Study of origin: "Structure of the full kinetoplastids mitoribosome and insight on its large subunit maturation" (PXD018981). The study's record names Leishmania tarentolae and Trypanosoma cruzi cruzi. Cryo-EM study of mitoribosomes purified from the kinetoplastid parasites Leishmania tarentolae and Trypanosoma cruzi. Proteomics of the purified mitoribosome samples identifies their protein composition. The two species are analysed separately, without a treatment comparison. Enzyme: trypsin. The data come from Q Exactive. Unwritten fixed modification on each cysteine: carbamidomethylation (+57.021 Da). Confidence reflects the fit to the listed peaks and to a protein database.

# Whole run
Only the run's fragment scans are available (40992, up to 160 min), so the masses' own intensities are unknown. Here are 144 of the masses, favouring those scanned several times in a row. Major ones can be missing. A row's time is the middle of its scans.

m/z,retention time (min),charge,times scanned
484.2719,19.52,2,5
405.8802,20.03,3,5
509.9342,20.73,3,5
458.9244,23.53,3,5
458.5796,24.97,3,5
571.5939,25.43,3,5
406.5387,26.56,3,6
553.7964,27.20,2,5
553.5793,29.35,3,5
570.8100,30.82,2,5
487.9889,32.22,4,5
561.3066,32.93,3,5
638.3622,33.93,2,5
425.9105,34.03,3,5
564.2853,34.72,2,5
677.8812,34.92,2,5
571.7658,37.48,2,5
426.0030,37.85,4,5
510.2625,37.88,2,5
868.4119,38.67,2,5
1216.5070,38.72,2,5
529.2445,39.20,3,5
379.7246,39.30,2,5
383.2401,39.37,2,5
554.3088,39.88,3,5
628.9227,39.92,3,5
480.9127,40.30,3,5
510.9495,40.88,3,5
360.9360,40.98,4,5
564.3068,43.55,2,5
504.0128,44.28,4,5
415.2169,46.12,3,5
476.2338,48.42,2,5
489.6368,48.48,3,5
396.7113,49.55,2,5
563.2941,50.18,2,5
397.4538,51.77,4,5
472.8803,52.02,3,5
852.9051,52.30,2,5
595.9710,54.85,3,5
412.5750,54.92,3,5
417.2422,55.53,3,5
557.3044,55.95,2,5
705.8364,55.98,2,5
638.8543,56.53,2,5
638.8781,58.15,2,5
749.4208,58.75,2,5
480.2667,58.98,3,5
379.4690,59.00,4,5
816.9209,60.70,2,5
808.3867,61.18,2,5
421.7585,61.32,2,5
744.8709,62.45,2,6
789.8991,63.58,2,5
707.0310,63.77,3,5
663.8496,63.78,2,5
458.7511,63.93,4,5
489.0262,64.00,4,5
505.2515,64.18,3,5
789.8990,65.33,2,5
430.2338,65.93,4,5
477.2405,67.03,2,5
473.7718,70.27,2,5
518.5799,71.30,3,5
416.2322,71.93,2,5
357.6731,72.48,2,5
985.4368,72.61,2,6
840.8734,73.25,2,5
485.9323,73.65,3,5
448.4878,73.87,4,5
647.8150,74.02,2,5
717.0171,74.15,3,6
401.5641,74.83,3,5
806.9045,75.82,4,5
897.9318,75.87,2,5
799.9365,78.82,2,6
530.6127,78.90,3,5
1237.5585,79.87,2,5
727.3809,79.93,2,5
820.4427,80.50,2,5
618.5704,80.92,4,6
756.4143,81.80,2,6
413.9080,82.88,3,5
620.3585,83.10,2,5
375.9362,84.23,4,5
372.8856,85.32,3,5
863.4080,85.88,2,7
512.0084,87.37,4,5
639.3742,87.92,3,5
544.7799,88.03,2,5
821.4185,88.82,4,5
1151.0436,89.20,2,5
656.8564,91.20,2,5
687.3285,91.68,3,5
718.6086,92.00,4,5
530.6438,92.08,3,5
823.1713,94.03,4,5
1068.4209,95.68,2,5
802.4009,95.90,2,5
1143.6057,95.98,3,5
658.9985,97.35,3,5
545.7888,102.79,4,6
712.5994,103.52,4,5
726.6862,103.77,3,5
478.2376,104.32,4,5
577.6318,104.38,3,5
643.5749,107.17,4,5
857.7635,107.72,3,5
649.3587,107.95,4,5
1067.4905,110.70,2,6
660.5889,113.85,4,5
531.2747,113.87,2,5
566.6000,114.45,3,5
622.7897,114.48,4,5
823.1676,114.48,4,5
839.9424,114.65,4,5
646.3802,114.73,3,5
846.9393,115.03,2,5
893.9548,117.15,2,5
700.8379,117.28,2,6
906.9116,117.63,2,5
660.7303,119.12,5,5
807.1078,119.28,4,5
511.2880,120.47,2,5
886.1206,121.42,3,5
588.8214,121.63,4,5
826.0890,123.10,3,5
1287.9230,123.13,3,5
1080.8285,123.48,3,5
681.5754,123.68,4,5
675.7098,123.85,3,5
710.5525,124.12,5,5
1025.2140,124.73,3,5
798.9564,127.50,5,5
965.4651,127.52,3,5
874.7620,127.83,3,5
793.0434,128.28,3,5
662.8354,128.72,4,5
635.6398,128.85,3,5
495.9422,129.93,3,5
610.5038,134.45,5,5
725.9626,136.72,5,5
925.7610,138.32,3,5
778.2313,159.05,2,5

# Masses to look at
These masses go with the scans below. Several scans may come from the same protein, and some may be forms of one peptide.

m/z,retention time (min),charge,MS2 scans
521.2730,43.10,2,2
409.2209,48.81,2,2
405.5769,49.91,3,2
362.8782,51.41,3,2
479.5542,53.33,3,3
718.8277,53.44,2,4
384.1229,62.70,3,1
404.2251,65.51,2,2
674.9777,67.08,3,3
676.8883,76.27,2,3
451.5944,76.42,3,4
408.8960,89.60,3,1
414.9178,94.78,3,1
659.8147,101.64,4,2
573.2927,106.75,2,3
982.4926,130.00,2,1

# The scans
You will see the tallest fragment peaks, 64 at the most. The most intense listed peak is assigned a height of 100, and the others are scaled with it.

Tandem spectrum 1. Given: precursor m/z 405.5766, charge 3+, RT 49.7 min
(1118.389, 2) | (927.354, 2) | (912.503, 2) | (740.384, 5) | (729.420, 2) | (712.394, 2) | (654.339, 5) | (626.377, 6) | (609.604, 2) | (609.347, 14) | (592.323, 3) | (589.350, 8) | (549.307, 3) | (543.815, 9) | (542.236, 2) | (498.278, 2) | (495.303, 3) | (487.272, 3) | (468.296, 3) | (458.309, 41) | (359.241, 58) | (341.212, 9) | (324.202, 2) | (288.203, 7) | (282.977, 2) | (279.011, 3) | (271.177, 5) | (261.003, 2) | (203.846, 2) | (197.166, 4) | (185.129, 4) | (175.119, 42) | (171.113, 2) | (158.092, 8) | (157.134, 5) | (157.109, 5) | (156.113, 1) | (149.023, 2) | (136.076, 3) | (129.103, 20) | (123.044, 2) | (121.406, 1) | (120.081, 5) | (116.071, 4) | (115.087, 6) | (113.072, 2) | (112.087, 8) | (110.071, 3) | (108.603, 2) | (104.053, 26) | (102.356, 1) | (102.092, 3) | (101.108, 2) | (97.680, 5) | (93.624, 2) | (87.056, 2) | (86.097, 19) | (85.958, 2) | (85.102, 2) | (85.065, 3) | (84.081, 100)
Top hit: KIRNNMVALR, 99%
Annotated peaks: 84.081 Imm-K-NH3, 359.241 y3, 175.119 y1, 458.309 y4, 104.053 Imm-M, 86.097 Imm-L/I, 609.347 b5-NH3, 543.815 y9++, 589.350 y5, 158.092 y1-NH3, 112.087 Imm-R-NH3, 288.203 y2, 626.377 b5, 157.109 y1-H2O, 740.384 b6-NH3, 157.134 internal AL-CO, 271.177 y2-NH3, 185.129 internal AL, 487.272 y8++, 495.303 b4-NH3, 87.056 Imm-N, 171.113 internal VA, 498.278 internal IRNN, 101.108 a1

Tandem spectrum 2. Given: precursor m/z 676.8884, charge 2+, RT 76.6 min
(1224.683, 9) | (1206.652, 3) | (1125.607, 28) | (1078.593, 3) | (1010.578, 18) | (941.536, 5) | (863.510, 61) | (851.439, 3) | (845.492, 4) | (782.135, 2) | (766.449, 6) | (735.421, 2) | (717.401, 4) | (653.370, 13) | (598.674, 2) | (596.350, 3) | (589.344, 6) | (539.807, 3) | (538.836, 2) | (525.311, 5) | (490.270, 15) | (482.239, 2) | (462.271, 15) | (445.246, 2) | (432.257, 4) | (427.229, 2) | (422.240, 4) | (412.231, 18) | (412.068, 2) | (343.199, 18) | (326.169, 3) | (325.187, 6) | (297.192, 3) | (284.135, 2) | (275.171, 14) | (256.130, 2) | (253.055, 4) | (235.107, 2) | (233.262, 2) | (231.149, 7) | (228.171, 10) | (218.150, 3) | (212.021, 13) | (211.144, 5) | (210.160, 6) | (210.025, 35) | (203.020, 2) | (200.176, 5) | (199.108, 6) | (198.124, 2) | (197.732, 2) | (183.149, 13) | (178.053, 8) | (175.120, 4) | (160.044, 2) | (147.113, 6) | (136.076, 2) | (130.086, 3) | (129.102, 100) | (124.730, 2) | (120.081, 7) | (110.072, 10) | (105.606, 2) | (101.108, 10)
Top hit: KVDFPIGALHGAK, 99%
Annotated peaks: 129.102 y1-H2O, 863.510 y9, 1125.607 y11, 1010.578 y10, 412.231 y4, 343.199 b3, 462.271 b9-H2O++, 490.270 b4, 275.171 y3, 653.370 y7, 110.072 Imm-H, 228.171 b2, 101.108 a1, 1224.683 y12, 120.081 Imm-F, 766.449 y8, 589.344 internal PIGALH, 147.113 y1, 210.160 b2-H2O, 325.187 b3-H2O, 525.311 y5, 941.536 b9, 211.144 b2-NH3, 200.176 a2, 432.257 y9++, 1078.593 b10, 218.150 y2, 326.169 b3-NH3, 539.807 b10++, 596.350 y6, 130.086 y1-NH3, 1206.652 b12

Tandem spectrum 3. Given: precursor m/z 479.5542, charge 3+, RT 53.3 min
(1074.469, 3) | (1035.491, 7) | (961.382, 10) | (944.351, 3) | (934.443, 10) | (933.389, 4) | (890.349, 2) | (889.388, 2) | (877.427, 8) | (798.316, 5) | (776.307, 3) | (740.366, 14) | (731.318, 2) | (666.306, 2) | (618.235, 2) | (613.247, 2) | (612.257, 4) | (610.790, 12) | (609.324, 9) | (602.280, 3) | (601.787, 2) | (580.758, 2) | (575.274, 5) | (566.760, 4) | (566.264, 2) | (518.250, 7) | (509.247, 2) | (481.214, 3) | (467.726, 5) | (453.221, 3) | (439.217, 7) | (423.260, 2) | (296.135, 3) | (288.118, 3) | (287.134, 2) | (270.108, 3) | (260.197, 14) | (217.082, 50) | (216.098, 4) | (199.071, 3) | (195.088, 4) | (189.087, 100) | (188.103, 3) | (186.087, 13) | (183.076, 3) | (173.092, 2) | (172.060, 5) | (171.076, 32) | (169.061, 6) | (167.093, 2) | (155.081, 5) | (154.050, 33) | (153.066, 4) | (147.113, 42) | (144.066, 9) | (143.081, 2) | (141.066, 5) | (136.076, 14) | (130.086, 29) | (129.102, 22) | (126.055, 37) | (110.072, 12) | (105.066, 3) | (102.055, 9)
Top hit: SEANTGHMEGYIK, 99%
Annotated peaks: 189.087 a2, 217.082 b2, 147.113 y1, 130.086 y1-NH3, 129.102 y1-H2O, 136.076 Imm-Y, 260.197 y2, 740.366 y6, 186.087 internal AN, 110.072 Imm-H, 610.790 y11++, 934.443 y8, 102.055 Imm-E, 609.324 y5, 877.427 y7, 518.250 y9++, 439.217 y7++, 1035.491 y9, 575.274 y10++, 467.726 y8++, 566.760 y10-NH3++, 195.088 internal GH, 216.098 internal NT, 288.118 b3, 199.071 b2-H2O, 602.280 y11-NH3++, 270.108 b3-H2O, 188.103 internal NT-CO, 296.135 internal TGH, 287.134 internal ANT, 666.306 y12-H2O++, 167.093 internal GH-CO, 423.260 y3, 509.247 y9-H2O++, 566.264 y10-H2O++, 601.787 y11-H2O++

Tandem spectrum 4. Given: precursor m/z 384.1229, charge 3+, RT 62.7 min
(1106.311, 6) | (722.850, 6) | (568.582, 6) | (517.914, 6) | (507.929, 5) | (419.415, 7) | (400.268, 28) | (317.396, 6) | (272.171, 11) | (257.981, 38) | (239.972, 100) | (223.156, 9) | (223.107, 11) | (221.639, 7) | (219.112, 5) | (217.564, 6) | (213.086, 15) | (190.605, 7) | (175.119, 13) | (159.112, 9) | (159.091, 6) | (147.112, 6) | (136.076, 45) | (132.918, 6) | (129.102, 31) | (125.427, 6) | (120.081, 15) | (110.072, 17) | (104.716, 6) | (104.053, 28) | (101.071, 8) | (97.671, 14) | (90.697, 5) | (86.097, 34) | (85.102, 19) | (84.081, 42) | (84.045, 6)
Top hit: unidentified

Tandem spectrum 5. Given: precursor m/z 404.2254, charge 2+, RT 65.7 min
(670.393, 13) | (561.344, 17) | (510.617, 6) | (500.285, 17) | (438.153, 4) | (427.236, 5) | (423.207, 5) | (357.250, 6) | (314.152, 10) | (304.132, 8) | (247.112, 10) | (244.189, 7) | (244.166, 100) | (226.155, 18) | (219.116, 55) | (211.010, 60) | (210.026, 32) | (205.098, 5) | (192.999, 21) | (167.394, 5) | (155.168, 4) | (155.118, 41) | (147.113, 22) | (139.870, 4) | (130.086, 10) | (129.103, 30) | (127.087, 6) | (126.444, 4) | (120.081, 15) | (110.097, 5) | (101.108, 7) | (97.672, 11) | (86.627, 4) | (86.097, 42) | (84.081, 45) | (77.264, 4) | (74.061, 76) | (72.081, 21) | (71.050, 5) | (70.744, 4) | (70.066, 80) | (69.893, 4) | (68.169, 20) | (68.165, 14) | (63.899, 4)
Top hit: M[Oxidation]VGFIPK, 99%
Annotated peaks: 244.166 y2, 70.066 Imm-P, 219.116 a2, 84.081 Imm-K-NH3, 86.097 Imm-L/I, 129.103 y1-H2O, 147.113 y1, 72.081 Imm-V, 226.155 y2-H2O, 500.285 b5-CH4SO, 561.344 y5, 120.081 Imm-F, 247.112 b2, 130.086 y1-NH3, 304.132 b3, 101.108 Imm-K, 357.250 y3, 205.098 internal GF

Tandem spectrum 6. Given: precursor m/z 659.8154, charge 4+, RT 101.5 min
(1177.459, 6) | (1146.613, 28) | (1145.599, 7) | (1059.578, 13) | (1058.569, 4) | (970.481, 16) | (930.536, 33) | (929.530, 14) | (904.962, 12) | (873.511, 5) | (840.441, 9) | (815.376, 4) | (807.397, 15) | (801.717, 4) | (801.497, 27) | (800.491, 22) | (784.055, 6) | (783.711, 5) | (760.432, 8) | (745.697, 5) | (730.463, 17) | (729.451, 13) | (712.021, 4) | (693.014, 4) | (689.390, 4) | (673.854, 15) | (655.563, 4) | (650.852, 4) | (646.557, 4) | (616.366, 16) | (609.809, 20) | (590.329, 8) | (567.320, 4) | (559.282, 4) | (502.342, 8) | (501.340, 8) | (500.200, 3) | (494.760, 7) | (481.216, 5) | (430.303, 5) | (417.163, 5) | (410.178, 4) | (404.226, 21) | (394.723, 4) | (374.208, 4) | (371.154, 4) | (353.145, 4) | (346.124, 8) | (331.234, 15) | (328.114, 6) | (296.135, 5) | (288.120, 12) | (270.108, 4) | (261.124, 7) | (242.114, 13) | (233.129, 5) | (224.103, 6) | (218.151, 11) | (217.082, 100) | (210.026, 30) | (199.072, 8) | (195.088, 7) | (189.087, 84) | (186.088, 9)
Top hit: SEANTGHMEGYIKTEAERLDATGR, 99%
Annotated peaks: 217.082 b2, 189.087 a2, 404.226 y4, 609.809 y11++, 970.481 y17++, 673.854 y12++, 807.397 y22+++, 288.120 b3, 904.962 y16++, 840.441 y15++, 186.088 internal AN, 199.072 b2-H2O, 195.088 internal GH, 494.760 y9++, 1177.459 b11, 745.697 y20+++, 783.711 y21+++, 296.135 internal TGH, 712.021 y19+++, 693.014 y18+++, 655.563 prec-NH3++++, 559.282 y10++, 270.108 b3-H2O, 410.178 internal NTGH, 394.723 y7++
Looks chimeric with: ATSEEALDAVLAK (2+), giving 218.151 y2, 331.234 y3, 430.303 y4, 501.340 y5, 616.366 y6, 729.451 y7, 800.491 y8, 929.530 y9, 1058.569 y10

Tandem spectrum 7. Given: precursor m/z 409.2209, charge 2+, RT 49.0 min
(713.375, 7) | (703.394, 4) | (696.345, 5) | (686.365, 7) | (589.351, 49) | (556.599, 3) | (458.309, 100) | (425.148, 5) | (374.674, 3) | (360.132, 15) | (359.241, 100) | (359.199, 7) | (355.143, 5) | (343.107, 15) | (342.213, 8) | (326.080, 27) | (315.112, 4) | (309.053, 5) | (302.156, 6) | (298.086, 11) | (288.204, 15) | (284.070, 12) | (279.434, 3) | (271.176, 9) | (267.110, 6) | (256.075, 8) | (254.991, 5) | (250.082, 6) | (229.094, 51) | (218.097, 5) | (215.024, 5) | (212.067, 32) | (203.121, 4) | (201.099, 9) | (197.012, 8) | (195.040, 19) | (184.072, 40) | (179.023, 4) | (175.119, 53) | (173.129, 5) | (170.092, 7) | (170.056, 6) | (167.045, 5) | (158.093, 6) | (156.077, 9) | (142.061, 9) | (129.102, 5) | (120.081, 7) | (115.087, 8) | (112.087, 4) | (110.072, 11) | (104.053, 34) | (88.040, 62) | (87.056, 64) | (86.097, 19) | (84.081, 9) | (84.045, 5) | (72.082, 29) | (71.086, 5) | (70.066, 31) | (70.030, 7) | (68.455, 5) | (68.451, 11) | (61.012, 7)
Compared with scan 1, the neutral mass is about 397.28 Da lighter. Shared peaks include that scan's y1, y2, y3, y4 and y5. Moved by the same mass: scan 1's b5 to 229.094 (b2 here).
Top hit: NNMVALR, 99%
Annotated peaks: 458.309 y4, 359.241 y3, 87.056 a1, 175.119 y1, 229.094 b2, 589.351 y5, 104.053 Imm-M, 212.067 b2-NH3, 72.082 Imm-V, 86.097 Imm-L/I, 360.132 b3, 288.204 y2, 343.107 b3-NH3, 271.176 y2-NH3, 201.099 a2, 342.213 y3-NH3, 686.365 y6-NH3, 302.156 internal MVA, 158.093 y1-NH3, 703.394 y6, 112.087 Imm-R-NH3

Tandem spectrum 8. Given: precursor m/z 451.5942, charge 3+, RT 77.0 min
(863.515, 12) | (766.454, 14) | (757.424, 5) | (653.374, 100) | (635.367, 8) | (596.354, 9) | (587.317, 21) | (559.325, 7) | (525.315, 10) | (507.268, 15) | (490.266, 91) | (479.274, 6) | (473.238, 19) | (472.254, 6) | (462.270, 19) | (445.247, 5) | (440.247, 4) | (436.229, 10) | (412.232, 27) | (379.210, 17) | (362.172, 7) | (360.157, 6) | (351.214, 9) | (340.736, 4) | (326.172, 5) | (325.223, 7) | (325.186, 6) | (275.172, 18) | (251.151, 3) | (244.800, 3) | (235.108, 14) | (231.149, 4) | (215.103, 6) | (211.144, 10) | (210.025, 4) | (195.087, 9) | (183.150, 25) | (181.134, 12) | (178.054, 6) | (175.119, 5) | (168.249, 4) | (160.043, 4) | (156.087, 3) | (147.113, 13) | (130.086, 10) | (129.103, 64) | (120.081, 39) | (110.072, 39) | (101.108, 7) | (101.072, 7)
The same neutral mass as scan 2, in a different charge state and at about the same time. Recurring here: scan 2's y1, y3, y4, y5, y6, y7, y8 and y9.
Top hit: KVDFPIGALHGAK, 99%
Annotated peaks: 653.374 y7, 490.266 b4, 129.103 y1-H2O, 120.081 Imm-F, 110.072 Imm-H, 412.232 y4, 587.317 b5, 473.238 b4-NH3, 462.270 b9-H2O++, 275.172 y3, 379.210 b7++, 766.454 y8, 147.113 y1, 863.515 y9, 211.144 b2-NH3, 130.086 y1-NH3, 525.315 y5, 596.354 y6, 195.087 internal HG, 362.172 internal VDF, 101.108 a1, 559.325 a5, 325.186 b3-H2O, 215.103 internal VD, 360.157 internal DFP, 472.254 b4-H2O, 757.424 b7, 326.172 b3-NH3, 251.151 internal LH

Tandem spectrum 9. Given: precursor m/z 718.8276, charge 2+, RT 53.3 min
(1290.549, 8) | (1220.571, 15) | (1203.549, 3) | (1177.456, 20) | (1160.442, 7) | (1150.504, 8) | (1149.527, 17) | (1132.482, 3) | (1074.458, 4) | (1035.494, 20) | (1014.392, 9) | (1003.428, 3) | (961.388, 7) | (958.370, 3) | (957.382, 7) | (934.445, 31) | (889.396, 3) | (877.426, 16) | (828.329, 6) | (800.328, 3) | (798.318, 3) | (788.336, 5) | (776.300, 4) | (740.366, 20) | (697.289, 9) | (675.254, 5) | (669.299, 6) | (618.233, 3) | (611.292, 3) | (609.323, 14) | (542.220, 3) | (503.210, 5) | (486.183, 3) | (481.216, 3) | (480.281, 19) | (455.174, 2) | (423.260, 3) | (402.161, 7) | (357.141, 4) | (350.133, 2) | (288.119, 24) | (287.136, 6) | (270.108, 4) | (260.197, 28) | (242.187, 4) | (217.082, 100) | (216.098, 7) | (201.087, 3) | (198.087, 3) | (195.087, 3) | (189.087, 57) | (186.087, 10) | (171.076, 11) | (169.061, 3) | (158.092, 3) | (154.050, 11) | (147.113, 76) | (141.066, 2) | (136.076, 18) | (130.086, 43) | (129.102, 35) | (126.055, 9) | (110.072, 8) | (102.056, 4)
Same neutral mass as scan 3, in a different charge state and at about the same time. Shared peaks include scan 3's y1, y2, y3, y5, y6, y7, y8 and y9.
Top hit: SEANTGHMEGYIK, 99%
Annotated peaks: 217.082 b2, 147.113 y1, 189.087 a2, 130.086 y1-NH3, 129.102 y1-H2O, 934.445 y8, 260.197 y2, 288.119 b3, 1177.456 b11, 1035.494 y9, 740.366 y6, 480.281 y4, 136.076 Imm-Y, 1149.527 y10, 877.426 y7, 1220.571 y11, 609.323 y5, 186.087 internal AN, 1014.392 b10, 697.289 b7, 110.072 Imm-H, 1290.549 b12, 216.098 internal NT, 957.382 b9, 402.161 b4, 287.136 internal ANT, 669.299 a7, 828.329 b8, 503.210 b5, 242.187 y2-H2O, 270.108 b3-H2O, 102.056 Imm-E, 423.260 y3, 198.087 internal NT-H2O, 1203.549 y11-NH3, 158.092 internal AN-CO, 195.087 internal GH, 542.220 b6-H2O, 201.087 internal EA, 486.183 b5-NH3, 455.174 internal GHME, 350.133 internal EGY

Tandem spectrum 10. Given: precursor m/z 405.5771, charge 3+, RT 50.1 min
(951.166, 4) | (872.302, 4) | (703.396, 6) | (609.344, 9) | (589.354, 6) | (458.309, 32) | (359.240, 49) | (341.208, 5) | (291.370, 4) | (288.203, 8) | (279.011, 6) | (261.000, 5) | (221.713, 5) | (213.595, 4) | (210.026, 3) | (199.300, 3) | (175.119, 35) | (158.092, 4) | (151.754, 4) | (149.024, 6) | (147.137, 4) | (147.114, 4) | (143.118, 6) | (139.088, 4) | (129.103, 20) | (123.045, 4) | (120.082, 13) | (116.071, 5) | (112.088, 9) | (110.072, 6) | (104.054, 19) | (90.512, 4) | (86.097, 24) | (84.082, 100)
Same precursor as scan 1 and at about the same time. The peaks in common include scan 1's y1, y2, y3, y4 and y5.
Top hit: KIRNNMVALR, 99%
Annotated peaks: 84.082 Imm-K-NH3, 359.240 y3, 175.119 y1, 458.309 y4, 86.097 Imm-L/I, 104.054 Imm-M, 609.344 b5-NH3, 112.088 Imm-R-NH3, 288.203 y2, 703.396 y6, 589.354 y5, 158.092 y1-NH3

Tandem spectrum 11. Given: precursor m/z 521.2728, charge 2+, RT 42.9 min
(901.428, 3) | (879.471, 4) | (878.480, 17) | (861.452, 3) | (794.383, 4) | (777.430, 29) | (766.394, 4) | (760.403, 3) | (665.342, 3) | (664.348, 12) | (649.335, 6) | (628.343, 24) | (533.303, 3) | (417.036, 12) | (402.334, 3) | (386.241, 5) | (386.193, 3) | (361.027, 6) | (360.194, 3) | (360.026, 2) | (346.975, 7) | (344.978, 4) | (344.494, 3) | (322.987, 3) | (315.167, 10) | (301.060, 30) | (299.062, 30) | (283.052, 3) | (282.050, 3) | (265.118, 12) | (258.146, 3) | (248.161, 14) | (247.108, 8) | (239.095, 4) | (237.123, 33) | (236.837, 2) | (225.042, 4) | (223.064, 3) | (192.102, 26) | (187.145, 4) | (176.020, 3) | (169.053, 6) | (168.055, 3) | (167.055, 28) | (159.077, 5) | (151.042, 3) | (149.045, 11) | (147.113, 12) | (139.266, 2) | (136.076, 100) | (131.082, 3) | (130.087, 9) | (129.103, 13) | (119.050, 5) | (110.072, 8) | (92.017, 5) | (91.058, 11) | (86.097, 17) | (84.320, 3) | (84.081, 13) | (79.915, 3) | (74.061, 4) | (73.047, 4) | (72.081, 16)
Top hit: YTLMRETK, 99%
Annotated peaks: 136.076 Imm-Y, 237.123 a2, 777.430 y6, 86.097 Imm-L/I, 878.480 y7, 248.161 y2, 129.103 y1-H2O, 84.081 Imm-K-NH3, 265.118 b2, 147.113 y1, 664.348 y5, 130.087 y1-NH3, 247.108 b2-H2O, 794.383 b6, 766.394 a6, 74.061 Imm-T, 533.303 y4, 360.194 b3-H2O, 760.403 y6-NH3, 861.452 y7-NH3, 665.342 b5, 258.146 y4-H2O++

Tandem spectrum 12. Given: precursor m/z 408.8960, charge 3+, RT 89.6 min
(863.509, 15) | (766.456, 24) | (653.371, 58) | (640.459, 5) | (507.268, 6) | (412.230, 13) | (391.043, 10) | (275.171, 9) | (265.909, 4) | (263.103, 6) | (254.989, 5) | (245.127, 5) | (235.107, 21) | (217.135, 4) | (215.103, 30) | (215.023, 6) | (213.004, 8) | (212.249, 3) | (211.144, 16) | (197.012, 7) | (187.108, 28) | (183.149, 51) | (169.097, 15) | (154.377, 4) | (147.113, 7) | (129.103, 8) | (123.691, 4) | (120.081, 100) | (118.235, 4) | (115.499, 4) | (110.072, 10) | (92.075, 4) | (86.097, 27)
Compared with scan 8, the neutral mass is about 128.09 Da lighter. Recurring here: that scan's y1, y3, y4, y7, y8 and y9.
Top hit: VDFPIGALHGAK, 99%
Annotated peaks: 120.081 Imm-F, 653.371 y7, 183.149 internal PI-CO, 215.103 b2, 187.108 a2, 86.097 Imm-L/I, 766.456 y8, 235.107 internal DF-CO, 211.144 internal PI, 863.509 y9, 412.230 y4, 110.072 Imm-H, 275.171 y3, 129.103 y1-H2O, 147.113 y1, 263.103 internal DF, 245.127 internal FP, 217.135 internal FP-CO

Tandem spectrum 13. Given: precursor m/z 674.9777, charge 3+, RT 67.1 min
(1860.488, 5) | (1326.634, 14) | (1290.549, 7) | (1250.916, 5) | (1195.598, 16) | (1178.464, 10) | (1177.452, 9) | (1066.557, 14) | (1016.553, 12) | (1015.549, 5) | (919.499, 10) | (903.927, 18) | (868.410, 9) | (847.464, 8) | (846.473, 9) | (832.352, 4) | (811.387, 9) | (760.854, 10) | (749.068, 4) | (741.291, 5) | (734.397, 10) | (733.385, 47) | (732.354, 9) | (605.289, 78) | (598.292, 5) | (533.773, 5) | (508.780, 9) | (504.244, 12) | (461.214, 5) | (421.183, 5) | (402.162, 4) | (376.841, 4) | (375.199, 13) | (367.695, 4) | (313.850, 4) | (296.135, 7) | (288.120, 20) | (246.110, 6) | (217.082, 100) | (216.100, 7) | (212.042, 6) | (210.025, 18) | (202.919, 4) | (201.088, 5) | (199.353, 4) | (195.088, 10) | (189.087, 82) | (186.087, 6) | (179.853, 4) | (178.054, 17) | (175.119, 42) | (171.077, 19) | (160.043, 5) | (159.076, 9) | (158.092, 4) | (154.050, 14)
Against scan 3, this peptide measures about 586.27 Da heavier. Shared peaks include scan 3's b2 and b3. Moved by the same mass, divided by the ion's charge: scan 3's y1 to 733.385 (y6 here), y2 to 846.473 (y7 here), y5 to 1195.598 (y10 here), y6 to 1326.634 (y11 here), y7++ to 732.354 (y12++ here).
Top hit: SEANTGHMEGYIKTEAER, 99%
Annotated peaks: 217.082 b2, 189.087 a2, 605.289 y5, 733.385 y6, 175.119 y1, 288.120 b3, 903.927 y16++, 1195.598 y10, 1326.634 y11, 1066.557 y9, 375.199 y3, 504.244 y4, 195.088 internal GH, 1178.464 b11 iso1, 760.854 y13++, 732.354 y12++, 868.410 y15++, 1177.452 b11, 846.473 y7, 811.387 y14++, 159.076 internal TG, 1290.549 b12, 216.100 internal NT, 296.135 internal TGH, 186.087 internal AN, 533.773 y9++, 201.088 internal EA, 158.092 y1-NH3, 402.162 b4

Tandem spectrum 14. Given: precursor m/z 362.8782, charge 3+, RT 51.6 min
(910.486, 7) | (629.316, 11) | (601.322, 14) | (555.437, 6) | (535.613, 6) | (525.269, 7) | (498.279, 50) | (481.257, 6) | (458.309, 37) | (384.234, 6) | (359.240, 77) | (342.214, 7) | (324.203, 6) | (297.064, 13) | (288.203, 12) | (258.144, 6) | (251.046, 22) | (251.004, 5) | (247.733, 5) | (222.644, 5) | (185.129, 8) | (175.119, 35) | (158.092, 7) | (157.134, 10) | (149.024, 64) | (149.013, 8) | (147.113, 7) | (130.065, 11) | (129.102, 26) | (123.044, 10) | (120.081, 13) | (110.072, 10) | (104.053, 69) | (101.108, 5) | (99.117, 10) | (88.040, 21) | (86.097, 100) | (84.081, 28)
Compared with scan 1, the neutral mass is about 128.10 Da lighter. Shared peaks include that scan's y1, y2, y3 and y4. Shifted by that mass: scan 1's b5 to 498.279 (b4 here).
Top hit: IRNNMVALR, 99%
Annotated peaks: 86.097 Imm-L/I, 359.240 y3, 104.053 Imm-M, 498.279 b4, 458.309 y4, 175.119 y1, 601.322 a5, 288.203 y2, 629.316 b5, 157.134 internal AL-CO, 185.129 internal AL, 342.214 y3-NH3, 158.092 y1-NH3, 384.234 b3, 481.257 b4-NH3

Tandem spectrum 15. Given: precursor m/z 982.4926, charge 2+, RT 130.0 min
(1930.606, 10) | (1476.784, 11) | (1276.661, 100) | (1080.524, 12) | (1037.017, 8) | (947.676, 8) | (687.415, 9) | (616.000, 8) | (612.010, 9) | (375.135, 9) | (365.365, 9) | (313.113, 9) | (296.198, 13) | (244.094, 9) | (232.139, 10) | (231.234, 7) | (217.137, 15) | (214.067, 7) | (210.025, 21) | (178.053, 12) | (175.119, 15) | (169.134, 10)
Top hit: LMDQSLPVYDDVVTGVGR, 90%
Annotated peaks: 1276.661 y12, 175.119 y1, 217.137 a2, 1080.524 y10, 1476.784 y14, 232.139 y2, 687.415 y7, 244.094 internal DQ, 375.135 internal MDQ

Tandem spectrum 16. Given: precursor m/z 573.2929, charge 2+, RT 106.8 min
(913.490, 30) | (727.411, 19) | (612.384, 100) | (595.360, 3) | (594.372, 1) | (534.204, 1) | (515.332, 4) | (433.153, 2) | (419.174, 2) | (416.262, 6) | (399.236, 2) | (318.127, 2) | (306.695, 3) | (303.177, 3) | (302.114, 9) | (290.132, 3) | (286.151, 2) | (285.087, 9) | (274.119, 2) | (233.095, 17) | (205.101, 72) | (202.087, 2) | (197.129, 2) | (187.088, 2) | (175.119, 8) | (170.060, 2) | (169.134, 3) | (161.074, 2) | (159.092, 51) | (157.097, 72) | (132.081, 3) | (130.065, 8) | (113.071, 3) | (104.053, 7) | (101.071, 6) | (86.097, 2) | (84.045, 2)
Top hit: TMWDPVLQR, 99%
Annotated peaks: 612.384 y5, 205.101 a2, 159.092 Imm-W, 913.490 y7, 727.411 y6, 233.095 b2, 302.114 internal WD, 175.119 y1, 104.053 Imm-M, 416.262 y3, 101.071 Imm-Q, 515.332 y4, 169.134 internal PV-CO, 290.132 internal MW-CO, 595.360 y5-NH3, 306.695 y5++, 303.177 y2, 399.236 y3-NH3, 197.129 internal PV, 433.153 internal MWD, 84.045 Imm-Q-NH3, 318.127 internal MW, 274.119 internal WD-CO, 419.174 b3, 286.151 y2-NH3, 86.097 Imm-L/I, 534.204 b4

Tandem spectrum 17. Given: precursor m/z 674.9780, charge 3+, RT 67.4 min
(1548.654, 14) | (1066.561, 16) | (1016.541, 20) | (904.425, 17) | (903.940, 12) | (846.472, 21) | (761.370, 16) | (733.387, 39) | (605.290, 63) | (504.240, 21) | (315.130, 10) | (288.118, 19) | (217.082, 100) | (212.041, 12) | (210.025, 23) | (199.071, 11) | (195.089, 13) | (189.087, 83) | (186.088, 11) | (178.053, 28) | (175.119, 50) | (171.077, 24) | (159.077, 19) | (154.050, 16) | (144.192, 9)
Same precursor as scan 13 and at about the same time. The peaks in common include scan 13's b3, y1, y4, y5, y6, y7, y9 and y16++.
Top hit: SEANTGHMEGYIKTEAER, 90%
Annotated peaks: 217.082 b2, 189.087 a2, 605.290 y5, 175.119 y1, 733.387 y6, 504.240 y4, 846.472 y7, 159.077 internal TG, 288.118 b3, 1066.561 y9, 195.089 internal GH, 903.940 y16++, 186.088 internal AN, 199.071 b2-H2O, 315.130 internal EAN

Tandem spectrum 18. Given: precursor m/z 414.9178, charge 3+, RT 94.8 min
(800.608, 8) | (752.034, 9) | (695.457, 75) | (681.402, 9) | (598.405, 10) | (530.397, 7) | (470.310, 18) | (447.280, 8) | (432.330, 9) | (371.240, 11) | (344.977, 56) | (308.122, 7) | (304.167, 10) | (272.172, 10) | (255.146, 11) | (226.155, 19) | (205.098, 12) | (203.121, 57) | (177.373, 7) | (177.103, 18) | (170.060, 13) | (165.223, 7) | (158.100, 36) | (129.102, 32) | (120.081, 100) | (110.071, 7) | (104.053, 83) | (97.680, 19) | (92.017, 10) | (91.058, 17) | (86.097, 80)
Top hit: MVGFIPKVVPR, 99%
Annotated peaks: 120.081 Imm-F, 104.053 Imm-M, 86.097 Imm-L/I, 695.457 y6, 203.121 a2, 226.155 internal PK, 177.103 internal GF-CO, 470.310 y4, 205.098 internal GF, 255.146 y2-NH3, 371.240 y3, 272.172 y2, 304.167 internal VGF, 598.405 y5

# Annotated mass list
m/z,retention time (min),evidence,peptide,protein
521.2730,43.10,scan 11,YTLMRETK,Uncharacterized protein (A0A640KTJ7)
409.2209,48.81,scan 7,NNMVALR,Uncharacterized protein (A0A640KTJ7)
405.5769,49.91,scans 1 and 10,KIRNNMVALR,Uncharacterized protein (A0A640KTJ7)
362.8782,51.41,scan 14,IRNNMVALR,Uncharacterized protein (A0A640KTJ7)
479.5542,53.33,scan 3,SEANTGHMEGYIK,Uncharacterized protein (A0A640KTJ7)
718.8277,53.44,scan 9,SEANTGHMEGYIK,Uncharacterized protein (A0A640KTJ7)
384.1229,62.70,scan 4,unknown,-
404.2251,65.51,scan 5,M[Oxidation]VGFIPK,Uncharacterized protein (A0A640KTJ7)
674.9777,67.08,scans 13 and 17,SEANTGHMEGYIKTEAER,Uncharacterized protein (A0A640KTJ7)
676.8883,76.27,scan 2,KVDFPIGALHGAK,Uncharacterized protein (A0A640KTJ7)
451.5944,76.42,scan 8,KVDFPIGALHGAK,Uncharacterized protein (A0A640KTJ7)
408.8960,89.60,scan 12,VDFPIGALHGAK,Uncharacterized protein (A0A640KTJ7)
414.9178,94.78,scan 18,MVGFIPKVVPR,Uncharacterized protein (A0A640KTJ7)
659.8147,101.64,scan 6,SEANTGHMEGYIKTEAERLDATGR,Uncharacterized protein (A0A640KTJ7)
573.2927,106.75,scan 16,TMWDPVLQR,Uncharacterized protein (A0A640KTJ7)
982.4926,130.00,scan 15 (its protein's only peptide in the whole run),LMDQSLPVYDDVVTGVGR,Cytochrome-c oxidase (A0A640KV26) (rests on one peptide)

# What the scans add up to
- Scans 1, 2, 3, 5, 6, 7, 8, 9, 10, 11, 12, 13, 14, 16, 17 and 18: 12 peptides of Uncharacterized protein (LtaPh_3427800, A0A640KTJ7). These scans cover residues 22-66, 71-87 and 101-113 of its 118 residues.